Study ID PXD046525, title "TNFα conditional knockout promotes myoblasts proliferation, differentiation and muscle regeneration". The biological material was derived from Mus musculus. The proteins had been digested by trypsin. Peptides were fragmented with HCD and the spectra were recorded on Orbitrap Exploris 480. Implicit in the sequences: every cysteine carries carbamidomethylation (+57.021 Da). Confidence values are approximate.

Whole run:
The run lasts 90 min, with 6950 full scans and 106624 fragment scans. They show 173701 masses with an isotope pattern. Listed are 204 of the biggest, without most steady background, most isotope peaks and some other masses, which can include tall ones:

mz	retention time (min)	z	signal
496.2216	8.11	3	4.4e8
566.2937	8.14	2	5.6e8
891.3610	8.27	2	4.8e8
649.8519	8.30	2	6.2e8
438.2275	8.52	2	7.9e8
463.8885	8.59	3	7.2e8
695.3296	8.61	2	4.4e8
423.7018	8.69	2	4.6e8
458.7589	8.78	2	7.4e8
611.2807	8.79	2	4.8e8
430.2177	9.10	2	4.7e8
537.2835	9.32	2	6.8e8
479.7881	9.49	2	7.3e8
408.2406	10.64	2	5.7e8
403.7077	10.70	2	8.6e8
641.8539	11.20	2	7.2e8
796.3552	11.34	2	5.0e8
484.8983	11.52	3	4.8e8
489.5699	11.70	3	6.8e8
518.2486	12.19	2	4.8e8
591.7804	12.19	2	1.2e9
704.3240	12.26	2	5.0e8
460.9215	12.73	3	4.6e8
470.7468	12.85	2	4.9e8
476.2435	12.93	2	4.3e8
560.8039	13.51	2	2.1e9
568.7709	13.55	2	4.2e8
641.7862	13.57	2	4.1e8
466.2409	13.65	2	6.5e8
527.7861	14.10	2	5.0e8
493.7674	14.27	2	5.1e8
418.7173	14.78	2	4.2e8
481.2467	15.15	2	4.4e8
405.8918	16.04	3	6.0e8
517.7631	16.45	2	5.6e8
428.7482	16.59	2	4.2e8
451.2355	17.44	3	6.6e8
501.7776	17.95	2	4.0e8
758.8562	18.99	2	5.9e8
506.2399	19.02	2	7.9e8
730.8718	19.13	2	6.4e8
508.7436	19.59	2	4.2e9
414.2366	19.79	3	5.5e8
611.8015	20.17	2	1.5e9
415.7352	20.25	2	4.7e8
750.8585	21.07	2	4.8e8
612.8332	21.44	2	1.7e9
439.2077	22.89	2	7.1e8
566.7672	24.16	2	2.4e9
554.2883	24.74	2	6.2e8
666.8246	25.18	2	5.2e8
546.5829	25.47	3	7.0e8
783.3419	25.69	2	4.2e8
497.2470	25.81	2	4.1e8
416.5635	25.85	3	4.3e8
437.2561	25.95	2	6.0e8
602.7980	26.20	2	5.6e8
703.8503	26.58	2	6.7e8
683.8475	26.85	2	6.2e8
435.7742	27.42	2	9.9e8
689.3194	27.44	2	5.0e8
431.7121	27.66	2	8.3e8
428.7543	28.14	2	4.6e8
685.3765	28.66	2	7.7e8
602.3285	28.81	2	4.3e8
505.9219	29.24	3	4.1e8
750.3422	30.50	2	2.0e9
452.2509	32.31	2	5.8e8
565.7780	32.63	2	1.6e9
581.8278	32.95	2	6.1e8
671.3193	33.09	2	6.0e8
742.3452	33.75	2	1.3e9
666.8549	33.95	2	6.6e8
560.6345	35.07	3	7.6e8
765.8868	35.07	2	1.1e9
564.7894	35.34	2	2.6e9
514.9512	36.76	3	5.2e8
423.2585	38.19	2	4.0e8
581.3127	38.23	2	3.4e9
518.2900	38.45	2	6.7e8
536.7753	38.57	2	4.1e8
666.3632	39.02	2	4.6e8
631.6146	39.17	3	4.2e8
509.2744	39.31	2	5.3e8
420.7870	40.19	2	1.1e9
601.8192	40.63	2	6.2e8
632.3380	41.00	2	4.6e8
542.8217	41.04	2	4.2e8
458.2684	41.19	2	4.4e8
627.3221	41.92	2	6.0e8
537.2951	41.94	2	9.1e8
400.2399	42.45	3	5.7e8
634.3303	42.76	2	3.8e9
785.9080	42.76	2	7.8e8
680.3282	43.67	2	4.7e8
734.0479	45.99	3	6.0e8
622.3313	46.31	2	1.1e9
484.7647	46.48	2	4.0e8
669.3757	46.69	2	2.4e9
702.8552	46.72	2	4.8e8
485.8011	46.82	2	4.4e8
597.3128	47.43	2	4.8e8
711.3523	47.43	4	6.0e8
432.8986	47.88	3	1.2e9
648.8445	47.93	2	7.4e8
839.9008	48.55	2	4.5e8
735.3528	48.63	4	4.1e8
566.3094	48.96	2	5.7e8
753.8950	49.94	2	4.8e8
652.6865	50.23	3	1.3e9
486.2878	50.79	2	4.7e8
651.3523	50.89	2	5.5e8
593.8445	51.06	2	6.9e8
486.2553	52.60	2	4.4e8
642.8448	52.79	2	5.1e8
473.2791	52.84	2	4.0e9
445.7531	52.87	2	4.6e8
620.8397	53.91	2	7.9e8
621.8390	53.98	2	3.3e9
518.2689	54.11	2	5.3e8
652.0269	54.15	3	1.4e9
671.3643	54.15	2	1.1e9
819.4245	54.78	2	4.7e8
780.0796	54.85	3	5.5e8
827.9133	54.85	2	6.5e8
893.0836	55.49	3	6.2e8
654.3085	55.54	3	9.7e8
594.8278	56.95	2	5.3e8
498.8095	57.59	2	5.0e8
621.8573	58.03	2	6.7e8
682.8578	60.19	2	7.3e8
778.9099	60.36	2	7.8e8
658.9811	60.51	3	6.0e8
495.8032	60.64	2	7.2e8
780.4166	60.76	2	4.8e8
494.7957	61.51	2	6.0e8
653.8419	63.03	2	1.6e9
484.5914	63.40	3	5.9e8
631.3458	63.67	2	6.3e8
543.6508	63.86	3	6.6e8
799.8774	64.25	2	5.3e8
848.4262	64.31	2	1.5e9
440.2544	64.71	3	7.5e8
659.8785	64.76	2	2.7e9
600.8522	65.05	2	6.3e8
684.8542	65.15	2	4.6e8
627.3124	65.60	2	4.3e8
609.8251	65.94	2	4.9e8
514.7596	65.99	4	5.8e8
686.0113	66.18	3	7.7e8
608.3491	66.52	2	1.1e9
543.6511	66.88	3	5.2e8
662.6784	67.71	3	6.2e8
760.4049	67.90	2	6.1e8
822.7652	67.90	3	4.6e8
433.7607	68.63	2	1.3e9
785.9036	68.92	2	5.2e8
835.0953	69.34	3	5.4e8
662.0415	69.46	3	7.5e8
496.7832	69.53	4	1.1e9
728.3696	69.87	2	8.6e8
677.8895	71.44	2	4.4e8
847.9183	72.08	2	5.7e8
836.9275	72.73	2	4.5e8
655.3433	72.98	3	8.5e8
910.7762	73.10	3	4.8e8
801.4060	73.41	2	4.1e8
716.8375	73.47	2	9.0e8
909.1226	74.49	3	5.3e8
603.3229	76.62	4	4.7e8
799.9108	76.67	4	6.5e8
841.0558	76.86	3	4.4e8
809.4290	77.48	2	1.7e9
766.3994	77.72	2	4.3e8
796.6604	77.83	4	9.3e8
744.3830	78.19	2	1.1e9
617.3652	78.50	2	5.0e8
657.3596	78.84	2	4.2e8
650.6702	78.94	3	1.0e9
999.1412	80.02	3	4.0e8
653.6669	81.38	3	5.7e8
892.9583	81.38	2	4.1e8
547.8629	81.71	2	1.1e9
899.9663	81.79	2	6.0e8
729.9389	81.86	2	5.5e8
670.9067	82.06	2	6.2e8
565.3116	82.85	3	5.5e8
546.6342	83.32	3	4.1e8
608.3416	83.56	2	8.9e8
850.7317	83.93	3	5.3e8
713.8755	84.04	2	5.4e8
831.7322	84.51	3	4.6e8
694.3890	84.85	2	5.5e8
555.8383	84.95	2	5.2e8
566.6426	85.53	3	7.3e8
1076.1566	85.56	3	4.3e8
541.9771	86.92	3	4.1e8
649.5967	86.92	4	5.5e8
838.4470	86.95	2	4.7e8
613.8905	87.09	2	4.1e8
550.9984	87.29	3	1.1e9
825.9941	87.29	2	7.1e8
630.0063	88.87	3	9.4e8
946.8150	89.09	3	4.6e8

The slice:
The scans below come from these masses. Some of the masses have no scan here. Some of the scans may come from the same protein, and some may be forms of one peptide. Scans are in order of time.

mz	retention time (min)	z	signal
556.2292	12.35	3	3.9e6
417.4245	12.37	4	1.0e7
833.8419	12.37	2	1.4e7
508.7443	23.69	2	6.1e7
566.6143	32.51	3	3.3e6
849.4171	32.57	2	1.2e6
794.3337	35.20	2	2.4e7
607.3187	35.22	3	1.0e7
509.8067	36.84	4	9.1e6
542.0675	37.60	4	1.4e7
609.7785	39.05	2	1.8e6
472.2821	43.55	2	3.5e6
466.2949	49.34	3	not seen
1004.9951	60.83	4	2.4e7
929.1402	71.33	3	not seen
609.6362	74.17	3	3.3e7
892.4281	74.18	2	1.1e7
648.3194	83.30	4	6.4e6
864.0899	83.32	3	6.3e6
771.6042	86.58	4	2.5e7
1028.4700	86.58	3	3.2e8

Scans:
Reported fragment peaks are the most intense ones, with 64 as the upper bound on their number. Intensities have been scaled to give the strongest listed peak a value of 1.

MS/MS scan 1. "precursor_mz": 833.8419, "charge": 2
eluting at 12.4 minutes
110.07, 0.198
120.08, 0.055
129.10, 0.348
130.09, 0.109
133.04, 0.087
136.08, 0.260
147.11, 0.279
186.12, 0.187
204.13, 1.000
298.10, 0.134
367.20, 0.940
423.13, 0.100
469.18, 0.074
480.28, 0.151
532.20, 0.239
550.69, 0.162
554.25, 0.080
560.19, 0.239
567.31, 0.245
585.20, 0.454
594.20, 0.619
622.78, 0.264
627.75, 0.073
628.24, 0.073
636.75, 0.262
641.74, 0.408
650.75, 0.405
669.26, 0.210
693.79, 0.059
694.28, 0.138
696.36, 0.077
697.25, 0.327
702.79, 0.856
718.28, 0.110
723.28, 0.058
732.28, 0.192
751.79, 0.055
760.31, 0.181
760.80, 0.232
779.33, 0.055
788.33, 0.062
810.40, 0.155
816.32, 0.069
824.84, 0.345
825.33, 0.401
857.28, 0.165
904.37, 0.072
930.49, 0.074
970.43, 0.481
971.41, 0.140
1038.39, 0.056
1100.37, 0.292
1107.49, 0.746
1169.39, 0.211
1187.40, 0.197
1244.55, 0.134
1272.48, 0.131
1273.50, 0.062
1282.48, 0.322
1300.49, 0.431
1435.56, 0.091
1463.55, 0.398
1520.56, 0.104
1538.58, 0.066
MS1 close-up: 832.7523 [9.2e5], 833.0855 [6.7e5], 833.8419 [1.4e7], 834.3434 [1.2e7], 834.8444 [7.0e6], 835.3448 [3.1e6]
Proposed peptide: FDCHHCNESLYGK
Confidence: 0.99
Fragment assignments:
| m/z | ion |
|---|---|
| 110.07 | imm. H |
| 120.08 | imm. F |
| 129.10 | y1-H2O |
| 130.09 | y1-NH3 |
| 133.04 | imm. C(cam) |
| 136.08 | imm. Y |
| 147.11 | y1 |
| 186.12 | y2-H2O |
| 204.13 | y2 |
| 298.10 | internal CH |
| 367.20 | y3 |
| 423.13 | b3 |
| 480.28 | y4 |
| 532.20 | a4 |
| 550.69 | b8 2+ |
| 554.25 | y9 2+ |
| 560.19 | b4 |
| 567.31 | y5 |
| 585.20 | b9-H2O 2+ |
| 594.20 | b9 2+ |
| 622.78 | y10 2+ |
| 641.74 | b10-H2O 2+ |
| 650.75 | b10 2+ |
| 669.26 | a5 |
| 693.79 | y11-H2O 2+ |
| 694.28 | y11-NH3 2+ |
| 696.36 | y6 |
| 697.25 | b5 |
| 702.79 | y11 2+ |
| 723.28 | b11-H2O 2+ |
| 732.28 | b11 2+ |
| 751.79 | b12-H2O 2+ |
| 760.31 | y12 2+ |
| 760.80 | b12 2+ |
| 810.40 | y7 |
| 824.84 | prec-H2O 2+ |
| 825.33 | prec-NH3 2+ |
| 857.28 | b6 |
| 970.43 | y8 |
| 1100.37 | b8 |
| 1107.49 | y9 |
| 1169.39 | b9-H2O |
| 1187.40 | b9 |
| 1244.55 | y10 |
| 1272.48 | a10 |
| 1282.48 | b10-H2O |
| 1300.49 | b10 |
| 1435.56 | a11 |
| 1463.55 | b11 |
| 1520.56 | b12 |

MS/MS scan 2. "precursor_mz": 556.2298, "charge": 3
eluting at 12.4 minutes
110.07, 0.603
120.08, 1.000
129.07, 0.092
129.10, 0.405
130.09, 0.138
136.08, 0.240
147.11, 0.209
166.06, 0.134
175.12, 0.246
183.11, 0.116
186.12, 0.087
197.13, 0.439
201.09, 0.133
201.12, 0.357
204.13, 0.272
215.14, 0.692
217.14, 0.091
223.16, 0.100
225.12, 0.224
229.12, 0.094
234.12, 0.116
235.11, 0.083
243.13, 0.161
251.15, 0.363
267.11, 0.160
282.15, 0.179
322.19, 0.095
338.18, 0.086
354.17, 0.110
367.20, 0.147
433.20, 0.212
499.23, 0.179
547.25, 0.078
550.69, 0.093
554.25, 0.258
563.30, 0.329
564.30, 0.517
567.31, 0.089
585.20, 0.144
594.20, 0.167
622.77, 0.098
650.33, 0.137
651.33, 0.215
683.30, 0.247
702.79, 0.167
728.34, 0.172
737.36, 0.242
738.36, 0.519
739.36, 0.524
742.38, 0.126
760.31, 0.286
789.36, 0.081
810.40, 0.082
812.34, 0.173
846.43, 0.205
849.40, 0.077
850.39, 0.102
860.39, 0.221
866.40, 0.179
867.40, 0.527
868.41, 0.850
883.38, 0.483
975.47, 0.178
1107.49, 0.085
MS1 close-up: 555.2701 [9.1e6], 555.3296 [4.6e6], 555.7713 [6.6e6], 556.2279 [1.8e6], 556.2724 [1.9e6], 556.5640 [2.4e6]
Same neutral mass as scan 1, in a different charge state and at about the same time. Shared peaks include that scan's y3, y5, y7, y9, y9 2+, y10 2+, y11 2+ and y12 2+.
Proposed peptide: FDCHHCNESLYGK
Confidence: 0.99
Fragment assignments:
| m/z | ion |
|---|---|
| 110.07 | imm. H |
| 120.08 | imm. F |
| 129.10 | y1-H2O |
| 130.09 | y1-NH3 |
| 136.08 | imm. Y |
| 147.11 | y1 |
| 186.12 | y2-H2O |
| 204.13 | y2 |
| 235.11 | a2 |
| 367.20 | y3 |
| 550.69 | b8 2+ |
| 554.25 | y9 2+ |
| 567.31 | y5 |
| 585.20 | b9-H2O 2+ |
| 594.20 | b9 2+ |
| 622.77 | y10 2+ |
| 702.79 | y11 2+ |
| 760.31 | y12 2+ |
| 810.40 | y7 |
| 1107.49 | y9 |
Probable second peptide in the scan: EIESSPQYR/2 at m/z 554.77, with y1 175.12, b2 243.13, y2 338.18, y4 563.30, y5 650.33, y6 737.36, y7 866.40

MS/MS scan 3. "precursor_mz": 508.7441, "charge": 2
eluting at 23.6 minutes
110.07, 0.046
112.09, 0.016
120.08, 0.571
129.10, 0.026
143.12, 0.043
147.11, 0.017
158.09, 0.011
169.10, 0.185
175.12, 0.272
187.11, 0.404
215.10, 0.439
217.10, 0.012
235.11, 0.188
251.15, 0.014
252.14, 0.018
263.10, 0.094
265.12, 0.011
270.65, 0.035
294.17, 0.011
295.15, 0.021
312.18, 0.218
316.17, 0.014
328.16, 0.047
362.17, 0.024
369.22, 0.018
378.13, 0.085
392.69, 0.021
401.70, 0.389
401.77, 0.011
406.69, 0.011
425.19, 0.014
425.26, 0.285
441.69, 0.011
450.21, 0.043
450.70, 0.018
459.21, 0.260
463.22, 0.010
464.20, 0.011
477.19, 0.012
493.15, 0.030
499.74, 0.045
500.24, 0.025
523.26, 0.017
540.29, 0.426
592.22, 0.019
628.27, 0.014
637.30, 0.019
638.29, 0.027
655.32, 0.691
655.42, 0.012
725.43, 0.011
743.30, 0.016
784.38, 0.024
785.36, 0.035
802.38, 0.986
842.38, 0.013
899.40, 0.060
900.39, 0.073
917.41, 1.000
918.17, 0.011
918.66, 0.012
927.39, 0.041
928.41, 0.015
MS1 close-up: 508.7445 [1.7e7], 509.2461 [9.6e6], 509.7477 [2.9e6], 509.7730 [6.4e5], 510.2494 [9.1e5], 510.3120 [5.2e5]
Proposed peptide: VDFDDIHR
Confidence: 0.99
Fragment assignments:
| m/z | ion |
|---|---|
| 110.07 | imm. H |
| 112.09 | imm. R-NH3 |
| 120.08 | imm. F |
| 158.09 | y1-NH3 |
| 175.12 | y1 |
| 187.11 | a2 |
| 215.10 | b2 |
| 235.11 | internal DF-CO |
| 251.15 | internal IH |
| 263.10 | internal DF |
| 270.65 | y4 2+ |
| 294.17 | y2-H2O |
| 295.15 | y2-NH3 |
| 312.18 | y2 |
| 328.16 | y5 2+ |
| 362.17 | b3 |
| 378.13 | internal DFD |
| 392.69 | y6-H2O 2+ |
| 401.70 | y6 2+ |
| 425.26 | y3 |
| 450.21 | y7-H2O 2+ |
| 450.70 | y7-NH3 2+ |
| 459.21 | y7 2+ |
| 477.19 | b4 |
| 493.15 | internal DFDD |
| 499.74 | prec-H2O 2+ |
| 523.26 | y4-NH3 |
| 540.29 | y4 |
| 592.22 | b5 |
| 637.30 | y5-H2O |
| 638.29 | y5-NH3 |
| 655.32 | y5 |
| 784.38 | y6-H2O |
| 785.36 | y6-NH3 |
| 802.38 | y6 |
| 899.40 | y7-H2O |
| 917.41 | y7 |

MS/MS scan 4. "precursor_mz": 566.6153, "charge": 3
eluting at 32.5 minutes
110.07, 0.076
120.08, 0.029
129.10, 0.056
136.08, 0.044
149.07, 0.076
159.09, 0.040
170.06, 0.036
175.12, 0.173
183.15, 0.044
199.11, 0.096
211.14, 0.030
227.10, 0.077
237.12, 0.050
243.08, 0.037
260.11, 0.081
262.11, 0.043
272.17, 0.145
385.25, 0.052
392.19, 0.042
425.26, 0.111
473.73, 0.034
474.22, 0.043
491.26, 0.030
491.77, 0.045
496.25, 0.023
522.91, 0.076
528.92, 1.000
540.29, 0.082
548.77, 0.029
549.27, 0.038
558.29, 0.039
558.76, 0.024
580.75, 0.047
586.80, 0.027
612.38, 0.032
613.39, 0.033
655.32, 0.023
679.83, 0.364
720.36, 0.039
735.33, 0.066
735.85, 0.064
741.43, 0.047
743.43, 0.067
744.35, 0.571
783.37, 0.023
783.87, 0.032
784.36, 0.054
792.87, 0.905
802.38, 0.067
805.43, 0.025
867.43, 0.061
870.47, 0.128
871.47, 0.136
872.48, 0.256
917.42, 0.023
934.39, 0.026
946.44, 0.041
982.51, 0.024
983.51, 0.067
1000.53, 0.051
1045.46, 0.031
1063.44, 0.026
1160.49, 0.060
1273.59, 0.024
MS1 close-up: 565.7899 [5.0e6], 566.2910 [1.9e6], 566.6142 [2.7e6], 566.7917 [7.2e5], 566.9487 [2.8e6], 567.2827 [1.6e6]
Relative to scan 3, the neutral mass is about 681.35 Da heavier. Shared peaks include scan 3's y1, y3, y4, y5, y6 and y7.
Proposed peptide: IPEGERVDFDDIHR
Confidence: 0.99
Fragment assignments:
| m/z | ion |
|---|---|
| 110.07 | imm. H |
| 120.08 | imm. F |
| 175.12 | y1 |
| 183.15 | a2 |
| 199.11 | internal PE-CO |
| 211.14 | b2 |
| 227.10 | internal PE |
| 425.26 | y3 |
| 528.92 | y13 3+ |
| 540.29 | y4 |
| 586.80 | y9 2+ |
| 655.32 | y5 |
| 679.83 | y11 2+ |
| 744.35 | y12 2+ |
| 783.87 | y13-H2O 2+ |
| 784.36 | y13-H2O 2+ isotope |
| 792.87 | y13 2+ |
| 802.38 | y6 |
| 917.42 | y7 |
Probable second peptide in the scan: MQEENIIPR/2 at m/z 565.29, with b2 260.11, y2 272.17, y3 385.25, y5 612.38, y6 741.43, y7 870.47

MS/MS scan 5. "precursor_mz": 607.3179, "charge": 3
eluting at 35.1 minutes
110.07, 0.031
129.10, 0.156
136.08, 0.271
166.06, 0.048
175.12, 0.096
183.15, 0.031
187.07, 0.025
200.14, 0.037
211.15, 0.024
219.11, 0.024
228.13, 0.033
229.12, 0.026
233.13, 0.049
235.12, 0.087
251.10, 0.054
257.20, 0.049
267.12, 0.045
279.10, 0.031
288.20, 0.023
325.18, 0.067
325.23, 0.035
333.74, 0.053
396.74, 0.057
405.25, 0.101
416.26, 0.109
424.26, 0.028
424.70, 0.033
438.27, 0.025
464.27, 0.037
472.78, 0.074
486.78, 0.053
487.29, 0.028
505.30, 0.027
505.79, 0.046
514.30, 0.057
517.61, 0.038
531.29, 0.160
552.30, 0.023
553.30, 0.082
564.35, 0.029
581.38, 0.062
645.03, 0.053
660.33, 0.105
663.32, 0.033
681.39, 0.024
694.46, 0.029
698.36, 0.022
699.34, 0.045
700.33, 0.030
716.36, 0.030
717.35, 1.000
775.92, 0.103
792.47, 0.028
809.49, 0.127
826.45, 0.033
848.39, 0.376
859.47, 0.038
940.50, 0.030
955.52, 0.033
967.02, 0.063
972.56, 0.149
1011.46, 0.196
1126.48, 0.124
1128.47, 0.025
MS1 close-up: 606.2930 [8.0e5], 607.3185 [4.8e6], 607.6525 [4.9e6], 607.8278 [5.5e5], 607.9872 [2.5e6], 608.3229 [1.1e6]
Proposed peptide: KKPLNIDYMGEDQLR
Confidence: 0.99
Fragment assignments:
| m/z | ion |
|---|---|
| 129.10 | b2 2+ |
| 136.08 | imm. Y |
| 175.12 | y1 |
| 183.15 | internal PL-CO |
| 187.07 | internal GE |
| 200.14 | internal LN-CO |
| 211.15 | internal PL |
| 228.13 | internal LN |
| 229.12 | internal ID |
| 251.10 | internal DY-CO |
| 257.20 | b2 |
| 279.10 | internal DY |
| 288.20 | y2 |
| 396.74 | b7-NH3 2+ |
| 405.25 | b7 2+ |
| 416.26 | y3 |
| 424.70 | y7 2+ |
| 438.27 | internal PLNI |
| 486.78 | b8 2+ |
| 531.29 | y4 |
| 552.30 | b9 2+ |
| 553.30 | internal PLNID |
| 564.35 | b5-NH3 |
| 581.38 | b5 |
| 660.33 | y5 |
| 694.46 | b6 |
| 699.34 | y6-H2O |
| 700.33 | y6-NH3 |
| 716.36 | internal PLNIDY |
| 717.35 | y6 |
| 792.47 | b7-NH3 |
| 809.49 | b7 |
| 848.39 | y7 |
| 955.52 | b8-NH3 |
| 972.56 | b8 |
| 1011.46 | y8 |
| 1126.48 | y9 |

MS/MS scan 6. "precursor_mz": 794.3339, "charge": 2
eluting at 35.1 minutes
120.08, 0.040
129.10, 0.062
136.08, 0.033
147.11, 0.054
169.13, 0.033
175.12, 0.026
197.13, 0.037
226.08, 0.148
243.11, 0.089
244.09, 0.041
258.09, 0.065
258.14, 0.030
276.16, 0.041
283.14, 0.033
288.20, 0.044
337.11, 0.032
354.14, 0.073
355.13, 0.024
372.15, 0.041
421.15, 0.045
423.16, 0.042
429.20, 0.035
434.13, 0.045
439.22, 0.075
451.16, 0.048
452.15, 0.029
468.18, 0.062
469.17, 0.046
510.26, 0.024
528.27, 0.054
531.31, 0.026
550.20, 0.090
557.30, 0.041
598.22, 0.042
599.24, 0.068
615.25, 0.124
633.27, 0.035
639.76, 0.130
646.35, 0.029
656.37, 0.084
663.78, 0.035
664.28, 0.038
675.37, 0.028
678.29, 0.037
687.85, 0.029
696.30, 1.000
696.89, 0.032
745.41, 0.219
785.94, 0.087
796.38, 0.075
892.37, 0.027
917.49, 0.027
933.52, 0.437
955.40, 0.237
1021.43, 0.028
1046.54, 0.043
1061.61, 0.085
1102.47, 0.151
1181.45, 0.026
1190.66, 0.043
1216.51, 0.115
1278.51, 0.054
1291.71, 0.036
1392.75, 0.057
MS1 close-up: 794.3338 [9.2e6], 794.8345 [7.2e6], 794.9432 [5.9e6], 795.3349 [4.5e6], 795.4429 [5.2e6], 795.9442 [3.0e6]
Proposed peptide: ENQNFCVPCYEK
Confidence: 0.99
Fragment assignments:
| m/z | ion |
|---|---|
| 120.08 | imm. F |
| 129.10 | y1-H2O |
| 136.08 | imm. Y |
| 147.11 | y1 |
| 169.13 | internal VP-CO |
| 197.13 | internal VP |
| 226.08 | b2-H2O |
| 243.11 | internal NQ |
| 244.09 | b2 |
| 258.09 | internal PC |
| 258.14 | y2-H2O |
| 276.16 | y2 |
| 354.14 | b3-H2O |
| 372.15 | b3 |
| 421.15 | internal PCY |
| 439.22 | y3 |
| 468.18 | b4-H2O |
| 469.17 | b4-NH3 |
| 550.20 | internal PCYE |
| 599.24 | y4 |
| 615.25 | b5-H2O |
| 633.27 | b5 |
| 663.78 | y10-H2O 2+ |
| 664.28 | y10-H2O 2+ isotope |
| 678.29 | y5-H2O |
| 696.30 | y5 |
| 892.37 | b7 |
| 955.40 | y7 |
| 1102.47 | y8 |
| 1216.51 | y9 |

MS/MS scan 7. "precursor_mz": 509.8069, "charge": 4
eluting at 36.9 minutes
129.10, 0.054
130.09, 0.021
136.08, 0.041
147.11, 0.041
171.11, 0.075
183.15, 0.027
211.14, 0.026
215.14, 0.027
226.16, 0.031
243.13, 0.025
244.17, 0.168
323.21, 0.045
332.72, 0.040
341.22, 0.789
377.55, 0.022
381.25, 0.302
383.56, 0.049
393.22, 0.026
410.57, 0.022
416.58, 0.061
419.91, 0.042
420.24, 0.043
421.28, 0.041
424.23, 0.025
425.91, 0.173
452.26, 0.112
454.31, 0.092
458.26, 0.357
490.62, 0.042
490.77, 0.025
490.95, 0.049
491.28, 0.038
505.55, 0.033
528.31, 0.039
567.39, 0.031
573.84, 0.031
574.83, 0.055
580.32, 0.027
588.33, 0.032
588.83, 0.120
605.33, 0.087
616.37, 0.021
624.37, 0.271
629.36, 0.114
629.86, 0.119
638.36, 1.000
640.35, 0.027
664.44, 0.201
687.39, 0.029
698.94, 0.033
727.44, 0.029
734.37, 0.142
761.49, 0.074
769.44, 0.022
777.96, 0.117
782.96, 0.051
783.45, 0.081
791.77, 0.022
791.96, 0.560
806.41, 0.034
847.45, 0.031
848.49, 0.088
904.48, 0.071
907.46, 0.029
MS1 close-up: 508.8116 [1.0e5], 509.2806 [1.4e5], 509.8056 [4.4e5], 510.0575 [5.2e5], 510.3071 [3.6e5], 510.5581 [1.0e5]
Proposed peptide: EERPKPSRPVVPPLIPPK
Confidence: 0.99
Fragment assignments:
| m/z | ion |
|---|---|
| 129.10 | y1-H2O |
| 130.09 | y1-NH3 |
| 147.11 | y1 |
| 171.11 | y3 2+ |
| 183.15 | internal PL-CO |
| 211.14 | internal PL |
| 226.16 | y2-H2O |
| 244.17 | y2 |
| 323.21 | y3-H2O |
| 332.72 | y6 2+ |
| 341.22 | y3 |
| 381.25 | y7 2+ |
| 421.28 | internal PPLI |
| 425.91 | b11 3+ |
| 454.31 | y4 |
| 458.26 | b12 3+ |
| 490.62 | b13 3+ |
| 490.77 | b8 2+ |
| 490.95 | b13 3+ isotope |
| 505.55 | prec-NH3 4+ |
| 528.31 | b14 3+ |
| 567.39 | y5 |
| 588.83 | b10 2+ |
| 629.36 | b11-H2O 2+ |
| 629.86 | b11-H2O 2+ isotope |
| 638.36 | b11 2+ |
| 664.44 | y6 |
| 698.94 | y13 2+ |
| 761.49 | y7 |
| 782.96 | b14-H2O 2+ |
| 783.45 | b14-H2O 2+ isotope |
| 791.96 | b14 2+ |
| 806.41 | b7-H2O |
| 848.49 | b15 2+ |

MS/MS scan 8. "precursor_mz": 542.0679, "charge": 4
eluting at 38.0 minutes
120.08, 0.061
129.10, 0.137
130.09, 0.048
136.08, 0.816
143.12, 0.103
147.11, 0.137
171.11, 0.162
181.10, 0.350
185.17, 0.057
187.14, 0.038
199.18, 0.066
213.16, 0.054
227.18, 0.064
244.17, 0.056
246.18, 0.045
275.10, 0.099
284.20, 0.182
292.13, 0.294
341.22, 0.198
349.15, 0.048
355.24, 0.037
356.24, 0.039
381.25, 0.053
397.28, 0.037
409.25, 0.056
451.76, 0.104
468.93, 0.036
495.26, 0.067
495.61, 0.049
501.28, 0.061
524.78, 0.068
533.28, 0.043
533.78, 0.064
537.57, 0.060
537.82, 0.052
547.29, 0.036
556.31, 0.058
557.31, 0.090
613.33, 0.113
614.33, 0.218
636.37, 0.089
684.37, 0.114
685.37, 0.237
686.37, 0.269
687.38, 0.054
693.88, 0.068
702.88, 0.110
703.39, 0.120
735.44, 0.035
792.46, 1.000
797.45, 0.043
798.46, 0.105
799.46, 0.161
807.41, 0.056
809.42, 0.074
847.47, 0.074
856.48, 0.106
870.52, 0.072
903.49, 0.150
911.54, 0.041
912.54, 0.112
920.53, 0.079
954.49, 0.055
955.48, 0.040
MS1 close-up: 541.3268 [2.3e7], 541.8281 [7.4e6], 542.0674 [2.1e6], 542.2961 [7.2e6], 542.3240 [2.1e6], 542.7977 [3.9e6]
Compared with scan 7, the neutral mass is about 129.04 Da heavier. The peaks in common include scan 7's y1, y2, y3, y3 2+ and y7 2+. Moved by the same mass, divided by the ion's charge: that scan's b11 2+ to 702.88 (b12 2+ here), b11 3+ to 468.93 (b12 3+ here), b12 3+ to 501.28 (b13 3+ here), b14 2+ to 856.48 (b15 2+ here).
Proposed peptide: EEERPKPSRPVVPPLIPPK
Confidence: 0.90
Fragment assignments:
| m/z | ion |
|---|---|
| 129.10 | y1-H2O |
| 130.09 | y1-NH3 |
| 147.11 | y1 |
| 171.11 | y3 2+ |
| 244.17 | y2 |
| 284.20 | y5 2+ |
| 341.22 | y3 |
| 381.25 | y7 2+ |
| 468.93 | b12 3+ |
| 501.28 | b13 3+ |
| 537.57 | prec-H2O 4+ |
| 537.82 | prec-H2O 4+ isotope |
| 693.88 | b12-H2O 2+ |
| 702.88 | b12 2+ |
| 703.39 | b12 2+ isotope |
| 847.47 | b15-H2O 2+ |
| 856.48 | b15 2+ |
Probable second peptide in the scan: YQGVNLYVK/2 at m/z 542.30, with y2 246.18, b2 292.13, b3 349.15, y3 409.25, y5 636.37, y6 735.44, y7 792.46

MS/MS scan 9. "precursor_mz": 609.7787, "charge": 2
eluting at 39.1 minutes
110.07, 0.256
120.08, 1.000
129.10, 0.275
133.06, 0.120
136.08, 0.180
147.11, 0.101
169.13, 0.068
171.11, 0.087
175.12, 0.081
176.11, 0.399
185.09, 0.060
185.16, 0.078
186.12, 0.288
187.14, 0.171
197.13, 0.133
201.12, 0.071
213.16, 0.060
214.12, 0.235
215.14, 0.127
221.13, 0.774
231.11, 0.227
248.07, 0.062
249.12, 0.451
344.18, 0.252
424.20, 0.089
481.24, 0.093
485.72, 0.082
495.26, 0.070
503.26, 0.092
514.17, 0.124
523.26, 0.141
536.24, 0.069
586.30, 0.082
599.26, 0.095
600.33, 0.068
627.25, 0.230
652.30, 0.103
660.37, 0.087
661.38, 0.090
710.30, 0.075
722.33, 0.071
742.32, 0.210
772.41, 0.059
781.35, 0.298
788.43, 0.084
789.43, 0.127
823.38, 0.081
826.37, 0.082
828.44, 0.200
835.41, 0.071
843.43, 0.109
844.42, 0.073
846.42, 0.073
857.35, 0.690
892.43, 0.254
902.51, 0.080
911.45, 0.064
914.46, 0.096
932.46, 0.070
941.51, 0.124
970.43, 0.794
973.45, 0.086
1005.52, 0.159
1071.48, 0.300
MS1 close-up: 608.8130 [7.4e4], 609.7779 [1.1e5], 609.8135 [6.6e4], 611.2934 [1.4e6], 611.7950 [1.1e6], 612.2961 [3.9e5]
Proposed peptide: FTLDCTHPVE
Confidence: 0.99
Fragment assignments:
| m/z | ion |
|---|---|
| 110.07 | imm. H |
| 120.08 | imm. F |
| 169.13 | internal PV-CO |
| 187.14 | internal TL-CO |
| 197.13 | internal PV |
| 215.14 | internal TL |
| 221.13 | a2 |
| 231.11 | b2-H2O |
| 249.12 | b2 |
| 344.18 | y3 |
| 481.24 | y4 |
| 485.72 | y8 2+ |
| 536.24 | b9 2+ |
| 742.32 | y6 |
| 857.35 | y7 |
| 970.43 | y8 |
| 1071.48 | b9 |

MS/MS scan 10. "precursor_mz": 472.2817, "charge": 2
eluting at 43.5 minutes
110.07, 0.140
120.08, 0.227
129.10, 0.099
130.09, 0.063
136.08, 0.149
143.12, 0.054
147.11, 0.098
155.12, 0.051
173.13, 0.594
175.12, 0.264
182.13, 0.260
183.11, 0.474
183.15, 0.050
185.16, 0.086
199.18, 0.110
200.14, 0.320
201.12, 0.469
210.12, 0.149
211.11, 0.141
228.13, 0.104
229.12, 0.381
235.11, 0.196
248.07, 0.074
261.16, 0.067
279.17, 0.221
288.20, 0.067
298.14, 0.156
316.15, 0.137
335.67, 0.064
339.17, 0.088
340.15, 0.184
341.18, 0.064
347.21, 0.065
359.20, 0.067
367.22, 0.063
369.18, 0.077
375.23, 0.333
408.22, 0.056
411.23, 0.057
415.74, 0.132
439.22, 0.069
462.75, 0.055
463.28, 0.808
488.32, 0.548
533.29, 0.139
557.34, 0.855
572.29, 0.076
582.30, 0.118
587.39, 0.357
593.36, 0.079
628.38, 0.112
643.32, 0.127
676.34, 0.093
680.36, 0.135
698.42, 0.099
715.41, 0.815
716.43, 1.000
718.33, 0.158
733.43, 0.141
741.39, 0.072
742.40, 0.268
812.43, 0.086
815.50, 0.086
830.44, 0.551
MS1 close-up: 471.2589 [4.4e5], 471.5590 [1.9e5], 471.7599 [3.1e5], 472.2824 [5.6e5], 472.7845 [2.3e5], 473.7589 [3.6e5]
Proposed peptide: QVEVLSLR
Confidence: 0.99
Fragment assignments:
| m/z | ion |
|---|---|
| 175.12 | y1 |
| 200.14 | a2 |
| 210.12 | b2-H2O |
| 211.11 | b2-NH3 |
| 228.13 | b2 |
| 288.20 | y2 |
| 339.17 | b3-H2O |
| 340.15 | b3-NH3 |
| 375.23 | y3 |
| 439.22 | b4-NH3 |
| 463.28 | prec-H2O 2+ |
| 488.32 | y4 |
| 587.39 | y5 |
| 698.42 | y6-H2O |
| 716.43 | y6 |
| 815.50 | y7 |

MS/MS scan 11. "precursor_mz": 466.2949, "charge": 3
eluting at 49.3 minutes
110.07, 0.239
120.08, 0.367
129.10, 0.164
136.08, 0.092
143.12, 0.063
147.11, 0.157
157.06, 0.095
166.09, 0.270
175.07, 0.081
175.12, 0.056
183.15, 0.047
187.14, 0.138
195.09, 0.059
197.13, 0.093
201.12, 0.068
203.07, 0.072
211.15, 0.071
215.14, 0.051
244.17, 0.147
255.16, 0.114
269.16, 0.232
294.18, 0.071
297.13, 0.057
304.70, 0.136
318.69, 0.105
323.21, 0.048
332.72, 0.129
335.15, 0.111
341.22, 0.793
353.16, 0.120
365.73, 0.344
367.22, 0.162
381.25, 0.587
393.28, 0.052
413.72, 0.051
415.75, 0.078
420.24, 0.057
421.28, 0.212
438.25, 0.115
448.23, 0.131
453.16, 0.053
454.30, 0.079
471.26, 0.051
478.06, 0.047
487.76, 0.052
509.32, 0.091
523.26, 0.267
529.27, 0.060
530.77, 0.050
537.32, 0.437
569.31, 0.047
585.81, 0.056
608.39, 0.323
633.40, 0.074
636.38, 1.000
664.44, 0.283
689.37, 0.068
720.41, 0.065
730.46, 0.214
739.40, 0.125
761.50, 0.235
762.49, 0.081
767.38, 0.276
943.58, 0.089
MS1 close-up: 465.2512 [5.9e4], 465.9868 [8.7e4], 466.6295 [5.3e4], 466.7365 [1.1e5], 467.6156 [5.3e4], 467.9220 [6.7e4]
Compared with scan 7, this peptide measures about 639.34 Da lighter. Shared peaks include that scan's y1, y2, y3, y4, y6, y6 2+ and y7 2+. Shifted by that mass, divided by the ion's charge: that scan's b10 2+ to 269.16 (b5 2+ here), b11 2+ to 318.69 (b6 2+ here).
Proposed peptide: PSRPVVPPLIPPK
Confidence: 0.99
Fragment assignments:
| m/z | ion |
|---|---|
| 129.10 | y1-H2O |
| 147.11 | y1 |
| 183.15 | internal PL-CO |
| 197.13 | internal PV |
| 211.15 | internal PL |
| 244.17 | y2 |
| 269.16 | b5 2+ |
| 294.18 | internal VPP |
| 318.69 | b6 2+ |
| 323.21 | y3-H2O |
| 332.72 | y6 2+ |
| 341.22 | y3 |
| 367.22 | b7 2+ |
| 381.25 | y7 2+ |
| 415.75 | b8 2+ |
| 420.24 | b4-H2O |
| 421.28 | internal PPLI |
| 438.25 | b4 |
| 454.30 | y4 |
| 509.32 | a5 |
| 537.32 | b5 |
| 664.44 | y6 |
| 943.58 | b9 |

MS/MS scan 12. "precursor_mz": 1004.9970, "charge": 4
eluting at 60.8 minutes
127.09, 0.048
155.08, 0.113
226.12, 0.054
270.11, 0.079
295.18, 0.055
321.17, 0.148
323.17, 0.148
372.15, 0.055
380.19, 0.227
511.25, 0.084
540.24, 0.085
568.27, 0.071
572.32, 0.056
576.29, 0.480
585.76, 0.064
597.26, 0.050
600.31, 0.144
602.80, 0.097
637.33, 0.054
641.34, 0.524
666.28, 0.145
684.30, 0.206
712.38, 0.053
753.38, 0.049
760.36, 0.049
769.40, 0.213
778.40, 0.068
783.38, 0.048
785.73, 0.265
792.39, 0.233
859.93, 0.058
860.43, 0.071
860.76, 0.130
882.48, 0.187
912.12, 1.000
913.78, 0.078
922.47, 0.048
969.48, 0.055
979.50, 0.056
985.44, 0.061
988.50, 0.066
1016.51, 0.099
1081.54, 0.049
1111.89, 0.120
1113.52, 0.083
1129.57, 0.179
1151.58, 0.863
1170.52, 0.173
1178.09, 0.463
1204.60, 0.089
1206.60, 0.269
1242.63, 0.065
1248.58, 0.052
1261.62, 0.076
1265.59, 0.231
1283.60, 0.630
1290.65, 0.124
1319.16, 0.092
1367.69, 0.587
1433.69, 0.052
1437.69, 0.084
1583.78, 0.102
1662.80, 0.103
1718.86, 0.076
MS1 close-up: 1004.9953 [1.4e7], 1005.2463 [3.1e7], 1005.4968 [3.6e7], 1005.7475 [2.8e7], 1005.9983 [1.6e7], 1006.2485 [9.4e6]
Proposed peptide: no peptide assigned

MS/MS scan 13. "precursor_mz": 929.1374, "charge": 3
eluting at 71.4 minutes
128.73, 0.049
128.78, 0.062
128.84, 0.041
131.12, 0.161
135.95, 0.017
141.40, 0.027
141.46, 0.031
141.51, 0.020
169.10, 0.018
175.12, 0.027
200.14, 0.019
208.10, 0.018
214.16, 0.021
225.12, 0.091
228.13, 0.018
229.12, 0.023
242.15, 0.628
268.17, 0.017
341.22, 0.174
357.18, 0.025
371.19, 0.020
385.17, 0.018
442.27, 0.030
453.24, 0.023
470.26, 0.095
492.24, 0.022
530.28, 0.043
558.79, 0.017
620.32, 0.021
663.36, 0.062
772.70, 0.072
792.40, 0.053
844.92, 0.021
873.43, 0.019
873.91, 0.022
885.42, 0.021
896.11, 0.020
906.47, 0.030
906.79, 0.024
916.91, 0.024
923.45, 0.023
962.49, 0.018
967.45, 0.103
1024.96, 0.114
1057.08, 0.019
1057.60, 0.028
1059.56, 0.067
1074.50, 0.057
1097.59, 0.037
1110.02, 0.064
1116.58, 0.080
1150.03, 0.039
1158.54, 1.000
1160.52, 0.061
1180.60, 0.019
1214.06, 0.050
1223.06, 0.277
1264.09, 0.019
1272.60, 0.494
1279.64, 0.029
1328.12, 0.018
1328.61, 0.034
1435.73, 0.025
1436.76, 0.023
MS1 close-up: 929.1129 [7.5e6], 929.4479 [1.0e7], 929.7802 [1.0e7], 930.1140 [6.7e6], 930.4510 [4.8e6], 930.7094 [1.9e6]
Proposed peptide: LQVEPAVHTSGVQCYGPGIEGQGVFR
Confidence: 0.40
Fragment assignments:
| m/z | ion |
|---|---|
| 169.10 | internal PA |
| 175.12 | y1 |
| 200.14 | internal QV-CO |
| 214.16 | a2 |
| 225.12 | b2-NH3 |
| 228.13 | internal QV |
| 229.12 | internal VE |
| 242.15 | b2 |
| 268.17 | internal PAV |
| 341.22 | b3 |
| 357.18 | internal QVE |
| 442.27 | a4 |
| 453.24 | b4-NH3 |
| 470.26 | b4 |
| 530.28 | y10 2+ |
| 558.79 | y11 2+ |
| 663.36 | y6 |
| 792.40 | y7 |
| 923.45 | prec-NH3 3+ |
| 962.49 | y9 |
| 1059.56 | y10 |
| 1074.50 | y20 2+ |
| 1110.02 | y21 2+ |
| 1116.58 | y11 |
| 1150.03 | y22-NH3 2+ |
| 1223.06 | y23 2+ |
| 1264.09 | y24-NH3 2+ |
| 1272.60 | y24 2+ |
| 1279.64 | y12 |
| 1328.12 | y25-NH3 2+ |

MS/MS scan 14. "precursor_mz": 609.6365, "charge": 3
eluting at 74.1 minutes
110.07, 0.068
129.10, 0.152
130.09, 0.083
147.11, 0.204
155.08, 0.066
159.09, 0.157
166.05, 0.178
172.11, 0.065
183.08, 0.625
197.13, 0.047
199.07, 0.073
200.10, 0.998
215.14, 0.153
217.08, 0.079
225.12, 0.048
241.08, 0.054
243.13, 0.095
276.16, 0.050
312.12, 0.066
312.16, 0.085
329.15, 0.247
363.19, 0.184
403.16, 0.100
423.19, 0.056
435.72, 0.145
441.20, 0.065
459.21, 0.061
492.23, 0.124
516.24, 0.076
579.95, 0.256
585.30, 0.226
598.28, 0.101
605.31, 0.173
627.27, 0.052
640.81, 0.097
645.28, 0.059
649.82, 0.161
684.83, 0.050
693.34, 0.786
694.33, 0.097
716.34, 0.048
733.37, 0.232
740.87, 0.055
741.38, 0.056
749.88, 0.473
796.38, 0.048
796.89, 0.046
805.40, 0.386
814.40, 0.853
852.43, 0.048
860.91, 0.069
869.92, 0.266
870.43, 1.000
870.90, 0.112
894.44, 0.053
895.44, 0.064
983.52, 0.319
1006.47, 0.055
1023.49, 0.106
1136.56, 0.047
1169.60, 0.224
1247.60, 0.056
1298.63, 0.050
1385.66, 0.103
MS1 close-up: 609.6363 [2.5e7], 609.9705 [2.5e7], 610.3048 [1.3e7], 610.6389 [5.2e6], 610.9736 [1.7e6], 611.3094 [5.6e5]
Proposed peptide: AQELSEWIHQLESEK
Confidence: 0.99
Fragment assignments:
| m/z | ion |
|---|---|
| 110.07 | imm. H |
| 129.10 | y1-H2O |
| 130.09 | y1-NH3 |
| 147.11 | y1 |
| 159.09 | imm. W |
| 172.11 | a2 |
| 183.08 | b2-NH3 |
| 199.07 | internal SE-H2O |
| 200.10 | b2 |
| 215.14 | internal EL-CO |
| 217.08 | internal SE |
| 225.12 | internal EL-H2O |
| 243.13 | internal EL |
| 276.16 | y2 |
| 312.12 | b3-NH3 |
| 329.15 | b3 |
| 363.19 | y3 |
| 403.16 | internal SEW |
| 435.72 | y7 2+ |
| 459.21 | internal ELSE |
| 492.23 | y4 |
| 516.24 | internal LSEW |
| 585.30 | y9 2+ |
| 605.31 | y5 |
| 640.81 | y10-H2O 2+ |
| 649.82 | y10 2+ |
| 684.83 | y11-NH3 2+ |
| 693.34 | y11 2+ |
| 716.34 | y6-NH3 |
| 733.37 | y6 |
| 740.87 | y12-H2O 2+ |
| 741.38 | y12-H2O 2+ isotope |
| 749.88 | y12 2+ |
| 805.40 | y13-H2O 2+ |
| 814.40 | y13 2+ |
| 869.92 | y14-NH3 2+ |
| 870.43 | y7 |
| 983.52 | y8 |
| 1169.60 | y9 |
| 1298.63 | y10 |
| 1385.66 | y11 |

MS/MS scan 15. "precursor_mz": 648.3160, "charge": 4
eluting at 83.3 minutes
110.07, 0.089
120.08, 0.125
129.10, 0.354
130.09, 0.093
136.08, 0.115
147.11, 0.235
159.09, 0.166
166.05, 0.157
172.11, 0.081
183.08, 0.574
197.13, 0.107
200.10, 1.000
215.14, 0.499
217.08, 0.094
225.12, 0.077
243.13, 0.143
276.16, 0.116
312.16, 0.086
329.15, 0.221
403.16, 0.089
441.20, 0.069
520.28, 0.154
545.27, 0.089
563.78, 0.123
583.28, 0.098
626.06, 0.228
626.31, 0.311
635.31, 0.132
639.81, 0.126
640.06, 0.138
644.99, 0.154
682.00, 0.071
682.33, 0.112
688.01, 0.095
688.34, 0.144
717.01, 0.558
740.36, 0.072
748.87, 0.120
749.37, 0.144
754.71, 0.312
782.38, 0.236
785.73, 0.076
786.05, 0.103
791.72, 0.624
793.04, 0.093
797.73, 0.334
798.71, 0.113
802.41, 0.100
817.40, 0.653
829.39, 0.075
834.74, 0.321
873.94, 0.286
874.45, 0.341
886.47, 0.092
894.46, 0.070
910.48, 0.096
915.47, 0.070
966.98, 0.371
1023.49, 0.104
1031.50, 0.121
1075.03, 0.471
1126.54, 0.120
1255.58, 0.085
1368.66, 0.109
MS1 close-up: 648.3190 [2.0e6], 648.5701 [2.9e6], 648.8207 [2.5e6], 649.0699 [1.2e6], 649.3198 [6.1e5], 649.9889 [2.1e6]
Against scan 14, the neutral mass is about 763.35 Da heavier. The peaks in common include scan 14's b2, b3, y1 and y2. Moved by the same mass, divided by the ion's charge: scan 14's y3 to 1126.54 (y9 here), y4 to 1255.58 (y10 here), y5 to 1368.66 (y11 here), y7 2+ to 817.40 (y13 2+ here), y9 2+ to 966.98 (y15 2+ here).
Proposed peptide: AQELSEWIHQLESEKFDLMEK
Confidence: 0.99
Fragment assignments:
| m/z | ion |
|---|---|
| 110.07 | imm. H |
| 120.08 | imm. F |
| 129.10 | y1-H2O |
| 130.09 | y1-NH3 |
| 147.11 | y1 |
| 159.09 | imm. W |
| 172.11 | a2 |
| 183.08 | b2-NH3 |
| 200.10 | b2 |
| 215.14 | internal EL-CO |
| 217.08 | internal SE |
| 225.12 | internal EL-H2O |
| 243.13 | internal EL |
| 276.16 | y2 |
| 329.15 | b3 |
| 403.16 | internal SEW |
| 520.28 | y4 |
| 545.27 | y13 3+ |
| 563.78 | y9 2+ |
| 635.31 | y5 |
| 644.99 | y15 3+ |
| 688.01 | y16 3+ |
| 688.34 | y16 3+ isotope |
| 717.01 | y17 3+ |
| 740.36 | y12-NH3 2+ |
| 748.87 | y12 2+ |
| 749.37 | y12 2+ isotope |
| 754.71 | y18 3+ |
| 782.38 | y6 |
| 797.73 | y19 3+ |
| 817.40 | y13 2+ |
| 873.94 | y14 2+ |
| 874.45 | y14 2+ isotope |
| 910.48 | y7 |
| 966.98 | y15 2+ |
| 1031.50 | y16 2+ |
| 1075.03 | y17 2+ |
| 1126.54 | y9 |
| 1255.58 | y10 |
| 1368.66 | y11 |

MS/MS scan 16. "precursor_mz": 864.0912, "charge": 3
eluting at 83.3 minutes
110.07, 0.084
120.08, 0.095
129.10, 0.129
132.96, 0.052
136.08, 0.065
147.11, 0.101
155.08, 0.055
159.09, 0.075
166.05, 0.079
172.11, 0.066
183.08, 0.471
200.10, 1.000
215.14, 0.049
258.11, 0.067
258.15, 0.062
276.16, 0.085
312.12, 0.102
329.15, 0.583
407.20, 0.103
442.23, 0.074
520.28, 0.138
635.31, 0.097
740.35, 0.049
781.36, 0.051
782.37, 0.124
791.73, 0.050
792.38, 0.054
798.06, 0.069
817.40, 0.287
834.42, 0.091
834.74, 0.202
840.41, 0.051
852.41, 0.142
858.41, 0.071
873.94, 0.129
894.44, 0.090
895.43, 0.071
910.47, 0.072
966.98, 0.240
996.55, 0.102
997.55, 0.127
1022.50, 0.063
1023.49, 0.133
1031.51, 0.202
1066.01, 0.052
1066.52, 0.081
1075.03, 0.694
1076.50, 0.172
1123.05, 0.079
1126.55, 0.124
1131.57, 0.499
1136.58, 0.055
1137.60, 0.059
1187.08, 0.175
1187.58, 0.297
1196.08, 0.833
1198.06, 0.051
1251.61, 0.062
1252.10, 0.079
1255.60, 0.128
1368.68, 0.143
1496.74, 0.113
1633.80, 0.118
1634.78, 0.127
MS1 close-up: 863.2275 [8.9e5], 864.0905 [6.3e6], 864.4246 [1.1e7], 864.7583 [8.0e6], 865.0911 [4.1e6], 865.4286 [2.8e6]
The same neutral mass as scan 15, in a different charge state and at about the same time. Shared peaks include that scan's y9, y10, y11, y13 2+, y14 2+, y15 2+, y16 2+ and y17 2+.
Proposed peptide: AQELSEWIHQLESEKFDLMEK
Confidence: 0.99
Fragment assignments:
| m/z | ion |
|---|---|
| 110.07 | imm. H |
| 120.08 | imm. F |
| 129.10 | y1-H2O |
| 147.11 | y1 |
| 159.09 | imm. W |
| 172.11 | a2 |
| 183.08 | b2-NH3 |
| 200.10 | b2 |
| 258.11 | internal QE |
| 258.15 | y2-H2O |
| 276.16 | y2 |
| 312.12 | b3-NH3 |
| 329.15 | b3 |
| 407.20 | y3 |
| 442.23 | b4 |
| 520.28 | y4 |
| 635.31 | y5 |
| 740.35 | y12-NH3 2+ |
| 782.37 | y6 |
| 817.40 | y13 2+ |
| 840.41 | y20 3+ |
| 858.41 | prec-NH3 3+ |
| 873.94 | y14 2+ |
| 910.47 | y7 |
| 966.98 | y15 2+ |
| 1022.50 | y8-NH3 |
| 1031.51 | y16 2+ |
| 1066.01 | y17-H2O 2+ |
| 1066.52 | y17-NH3 2+ |
| 1075.03 | y17 2+ |
| 1123.05 | y18-NH3 2+ |
| 1126.55 | y9 |
| 1131.57 | y18 2+ |
| 1187.08 | y19-H2O 2+ |
| 1187.58 | y19-NH3 2+ |
| 1196.08 | y19 2+ |
| 1251.61 | y20-NH3 2+ |
| 1255.60 | y10 |
| 1368.68 | y11 |
| 1496.74 | y12 |
| 1633.80 | y13 |

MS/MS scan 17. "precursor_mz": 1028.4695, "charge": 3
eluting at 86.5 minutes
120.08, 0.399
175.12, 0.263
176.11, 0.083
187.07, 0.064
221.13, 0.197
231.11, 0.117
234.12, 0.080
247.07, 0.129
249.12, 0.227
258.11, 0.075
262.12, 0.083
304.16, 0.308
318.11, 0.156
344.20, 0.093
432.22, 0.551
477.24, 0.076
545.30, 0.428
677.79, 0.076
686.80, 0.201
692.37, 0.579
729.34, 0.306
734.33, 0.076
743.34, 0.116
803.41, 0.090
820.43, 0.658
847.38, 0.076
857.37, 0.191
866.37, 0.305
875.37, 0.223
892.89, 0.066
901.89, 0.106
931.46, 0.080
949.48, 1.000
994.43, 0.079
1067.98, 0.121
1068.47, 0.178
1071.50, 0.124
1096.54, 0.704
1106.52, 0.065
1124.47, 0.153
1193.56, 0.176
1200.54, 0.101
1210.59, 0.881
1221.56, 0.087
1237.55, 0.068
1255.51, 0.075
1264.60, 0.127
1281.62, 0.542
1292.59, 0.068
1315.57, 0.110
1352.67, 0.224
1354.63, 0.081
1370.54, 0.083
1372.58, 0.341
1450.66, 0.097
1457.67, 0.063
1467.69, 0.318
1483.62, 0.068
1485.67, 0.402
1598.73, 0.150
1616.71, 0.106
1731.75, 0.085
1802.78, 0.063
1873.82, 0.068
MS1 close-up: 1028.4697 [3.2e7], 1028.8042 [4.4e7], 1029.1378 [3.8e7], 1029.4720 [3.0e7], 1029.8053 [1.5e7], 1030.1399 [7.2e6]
Proposed peptide: FTLDCTHPVEDGIMDAANFEQFLQER
Confidence: 0.99
Fragment assignments:
| m/z | ion |
|---|---|
| 120.08 | imm. F |
| 175.12 | y1 |
| 187.07 | internal DA |
| 221.13 | a2 |
| 231.11 | b2-H2O |
| 234.12 | internal NF-CO |
| 247.07 | internal MD |
| 249.12 | b2 |
| 258.11 | internal EQ |
| 262.12 | internal NF |
| 304.16 | y2 |
| 318.11 | internal MDA |
| 344.20 | b3-H2O |
| 432.22 | y3 |
| 477.24 | b4 |
| 545.30 | y4 |
| 677.79 | b12-H2O 2+ |
| 686.80 | b12 2+ |
| 692.37 | y5 |
| 734.33 | b13-H2O 2+ |
| 743.34 | b13 2+ |
| 803.41 | y6-NH3 |
| 820.43 | y6 |
| 847.38 | a7 |
| 857.37 | b7-H2O |
| 866.37 | b15 2+ |
| 875.37 | b7 |
| 892.89 | b16-H2O 2+ |
| 901.89 | b16 2+ |
| 931.46 | y7-H2O |
| 949.48 | y7 |
| 994.43 | b18 2+ |
| 1067.98 | b19 2+ |
| 1071.50 | b9 |
| 1096.54 | y8 |
| 1193.56 | y9-NH3 |
| 1200.54 | b10 |
| 1210.59 | y9 |
| 1264.60 | y10-NH3 |
| 1281.62 | y10 |
| 1315.57 | b11 |
| 1352.67 | y11 |
| 1372.58 | b12 |
| 1450.66 | y12-NH3 |
| 1457.67 | a13 |
| 1467.69 | y12 |
| 1485.67 | b13 |
| 1598.73 | y13 |
| 1616.71 | b14 |
| 1731.75 | b15 |
| 1802.78 | b16 |
| 1873.82 | b17 |

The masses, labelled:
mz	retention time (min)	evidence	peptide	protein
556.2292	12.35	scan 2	FDCHHCNESLYGK	Fhl2
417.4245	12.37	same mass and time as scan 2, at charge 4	FDCHHCNESLYGK	Fhl2
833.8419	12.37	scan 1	FDCHHCNESLYGK	Fhl2
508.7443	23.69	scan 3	VDFDDIHR	Tnnt1 (or a close relative)
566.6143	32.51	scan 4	IPEGERVDFDDIHR	Tnnt1
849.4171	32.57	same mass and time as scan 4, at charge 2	IPEGERVDFDDIHR	Tnnt1
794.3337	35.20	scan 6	ENQNFCVPCYEK	Fhl2
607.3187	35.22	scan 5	KKPLNIDYMGEDQLR	Tnnt1
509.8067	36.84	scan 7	EERPKPSRPVVPPLIPPK	Tnnt1
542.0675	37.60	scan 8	EEERPKPSRPVVPPLIPPK	Tnnt1
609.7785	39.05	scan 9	FTLDCTHPVE	Rpl22
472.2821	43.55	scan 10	QVEVLSLR	Smtn
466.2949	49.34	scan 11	PSRPVVPPLIPPK	Tnnt1
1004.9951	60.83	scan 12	unassigned	-
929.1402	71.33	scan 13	LQVEPAVHTSGVQCYGPGIEGQGVFR (only a guess)	-
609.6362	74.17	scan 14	AQELSEWIHQLESEK	Tnnt1
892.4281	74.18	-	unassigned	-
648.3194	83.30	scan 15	AQELSEWIHQLESEKFDLMEK	Tnnt1
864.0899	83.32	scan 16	AQELSEWIHQLESEKFDLMEK	Tnnt1
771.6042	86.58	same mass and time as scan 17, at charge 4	FTLDCTHPVEDGIMDAANFEQFLQER	Rpl22
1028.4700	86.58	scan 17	FTLDCTHPVEDGIMDAANFEQFLQER	Rpl22

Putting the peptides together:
- Scans 1, 2 and 6: 2 peptides of Four and a half LIM domains protein 2 (Fhl2, O70433). These scans cover residues 5-17 and 145-156 of its 279 residues.
- Scans 3, 4, 5, 7, 8, 11, 14, 15 and 16: 8 peptides of Troponin T, slow skeletal muscle (Tnnt1, O88346). These scans cover residues 36-68, 190-204 and 207-227 of its 262 residues. 1 of the peptides could also come from a close relative.
- Scans 9 and 17: 2 peptides of Large ribosomal subunit protein eL22 (Rpl22, P67984). These scans cover residues 21-46 of its 128 residues.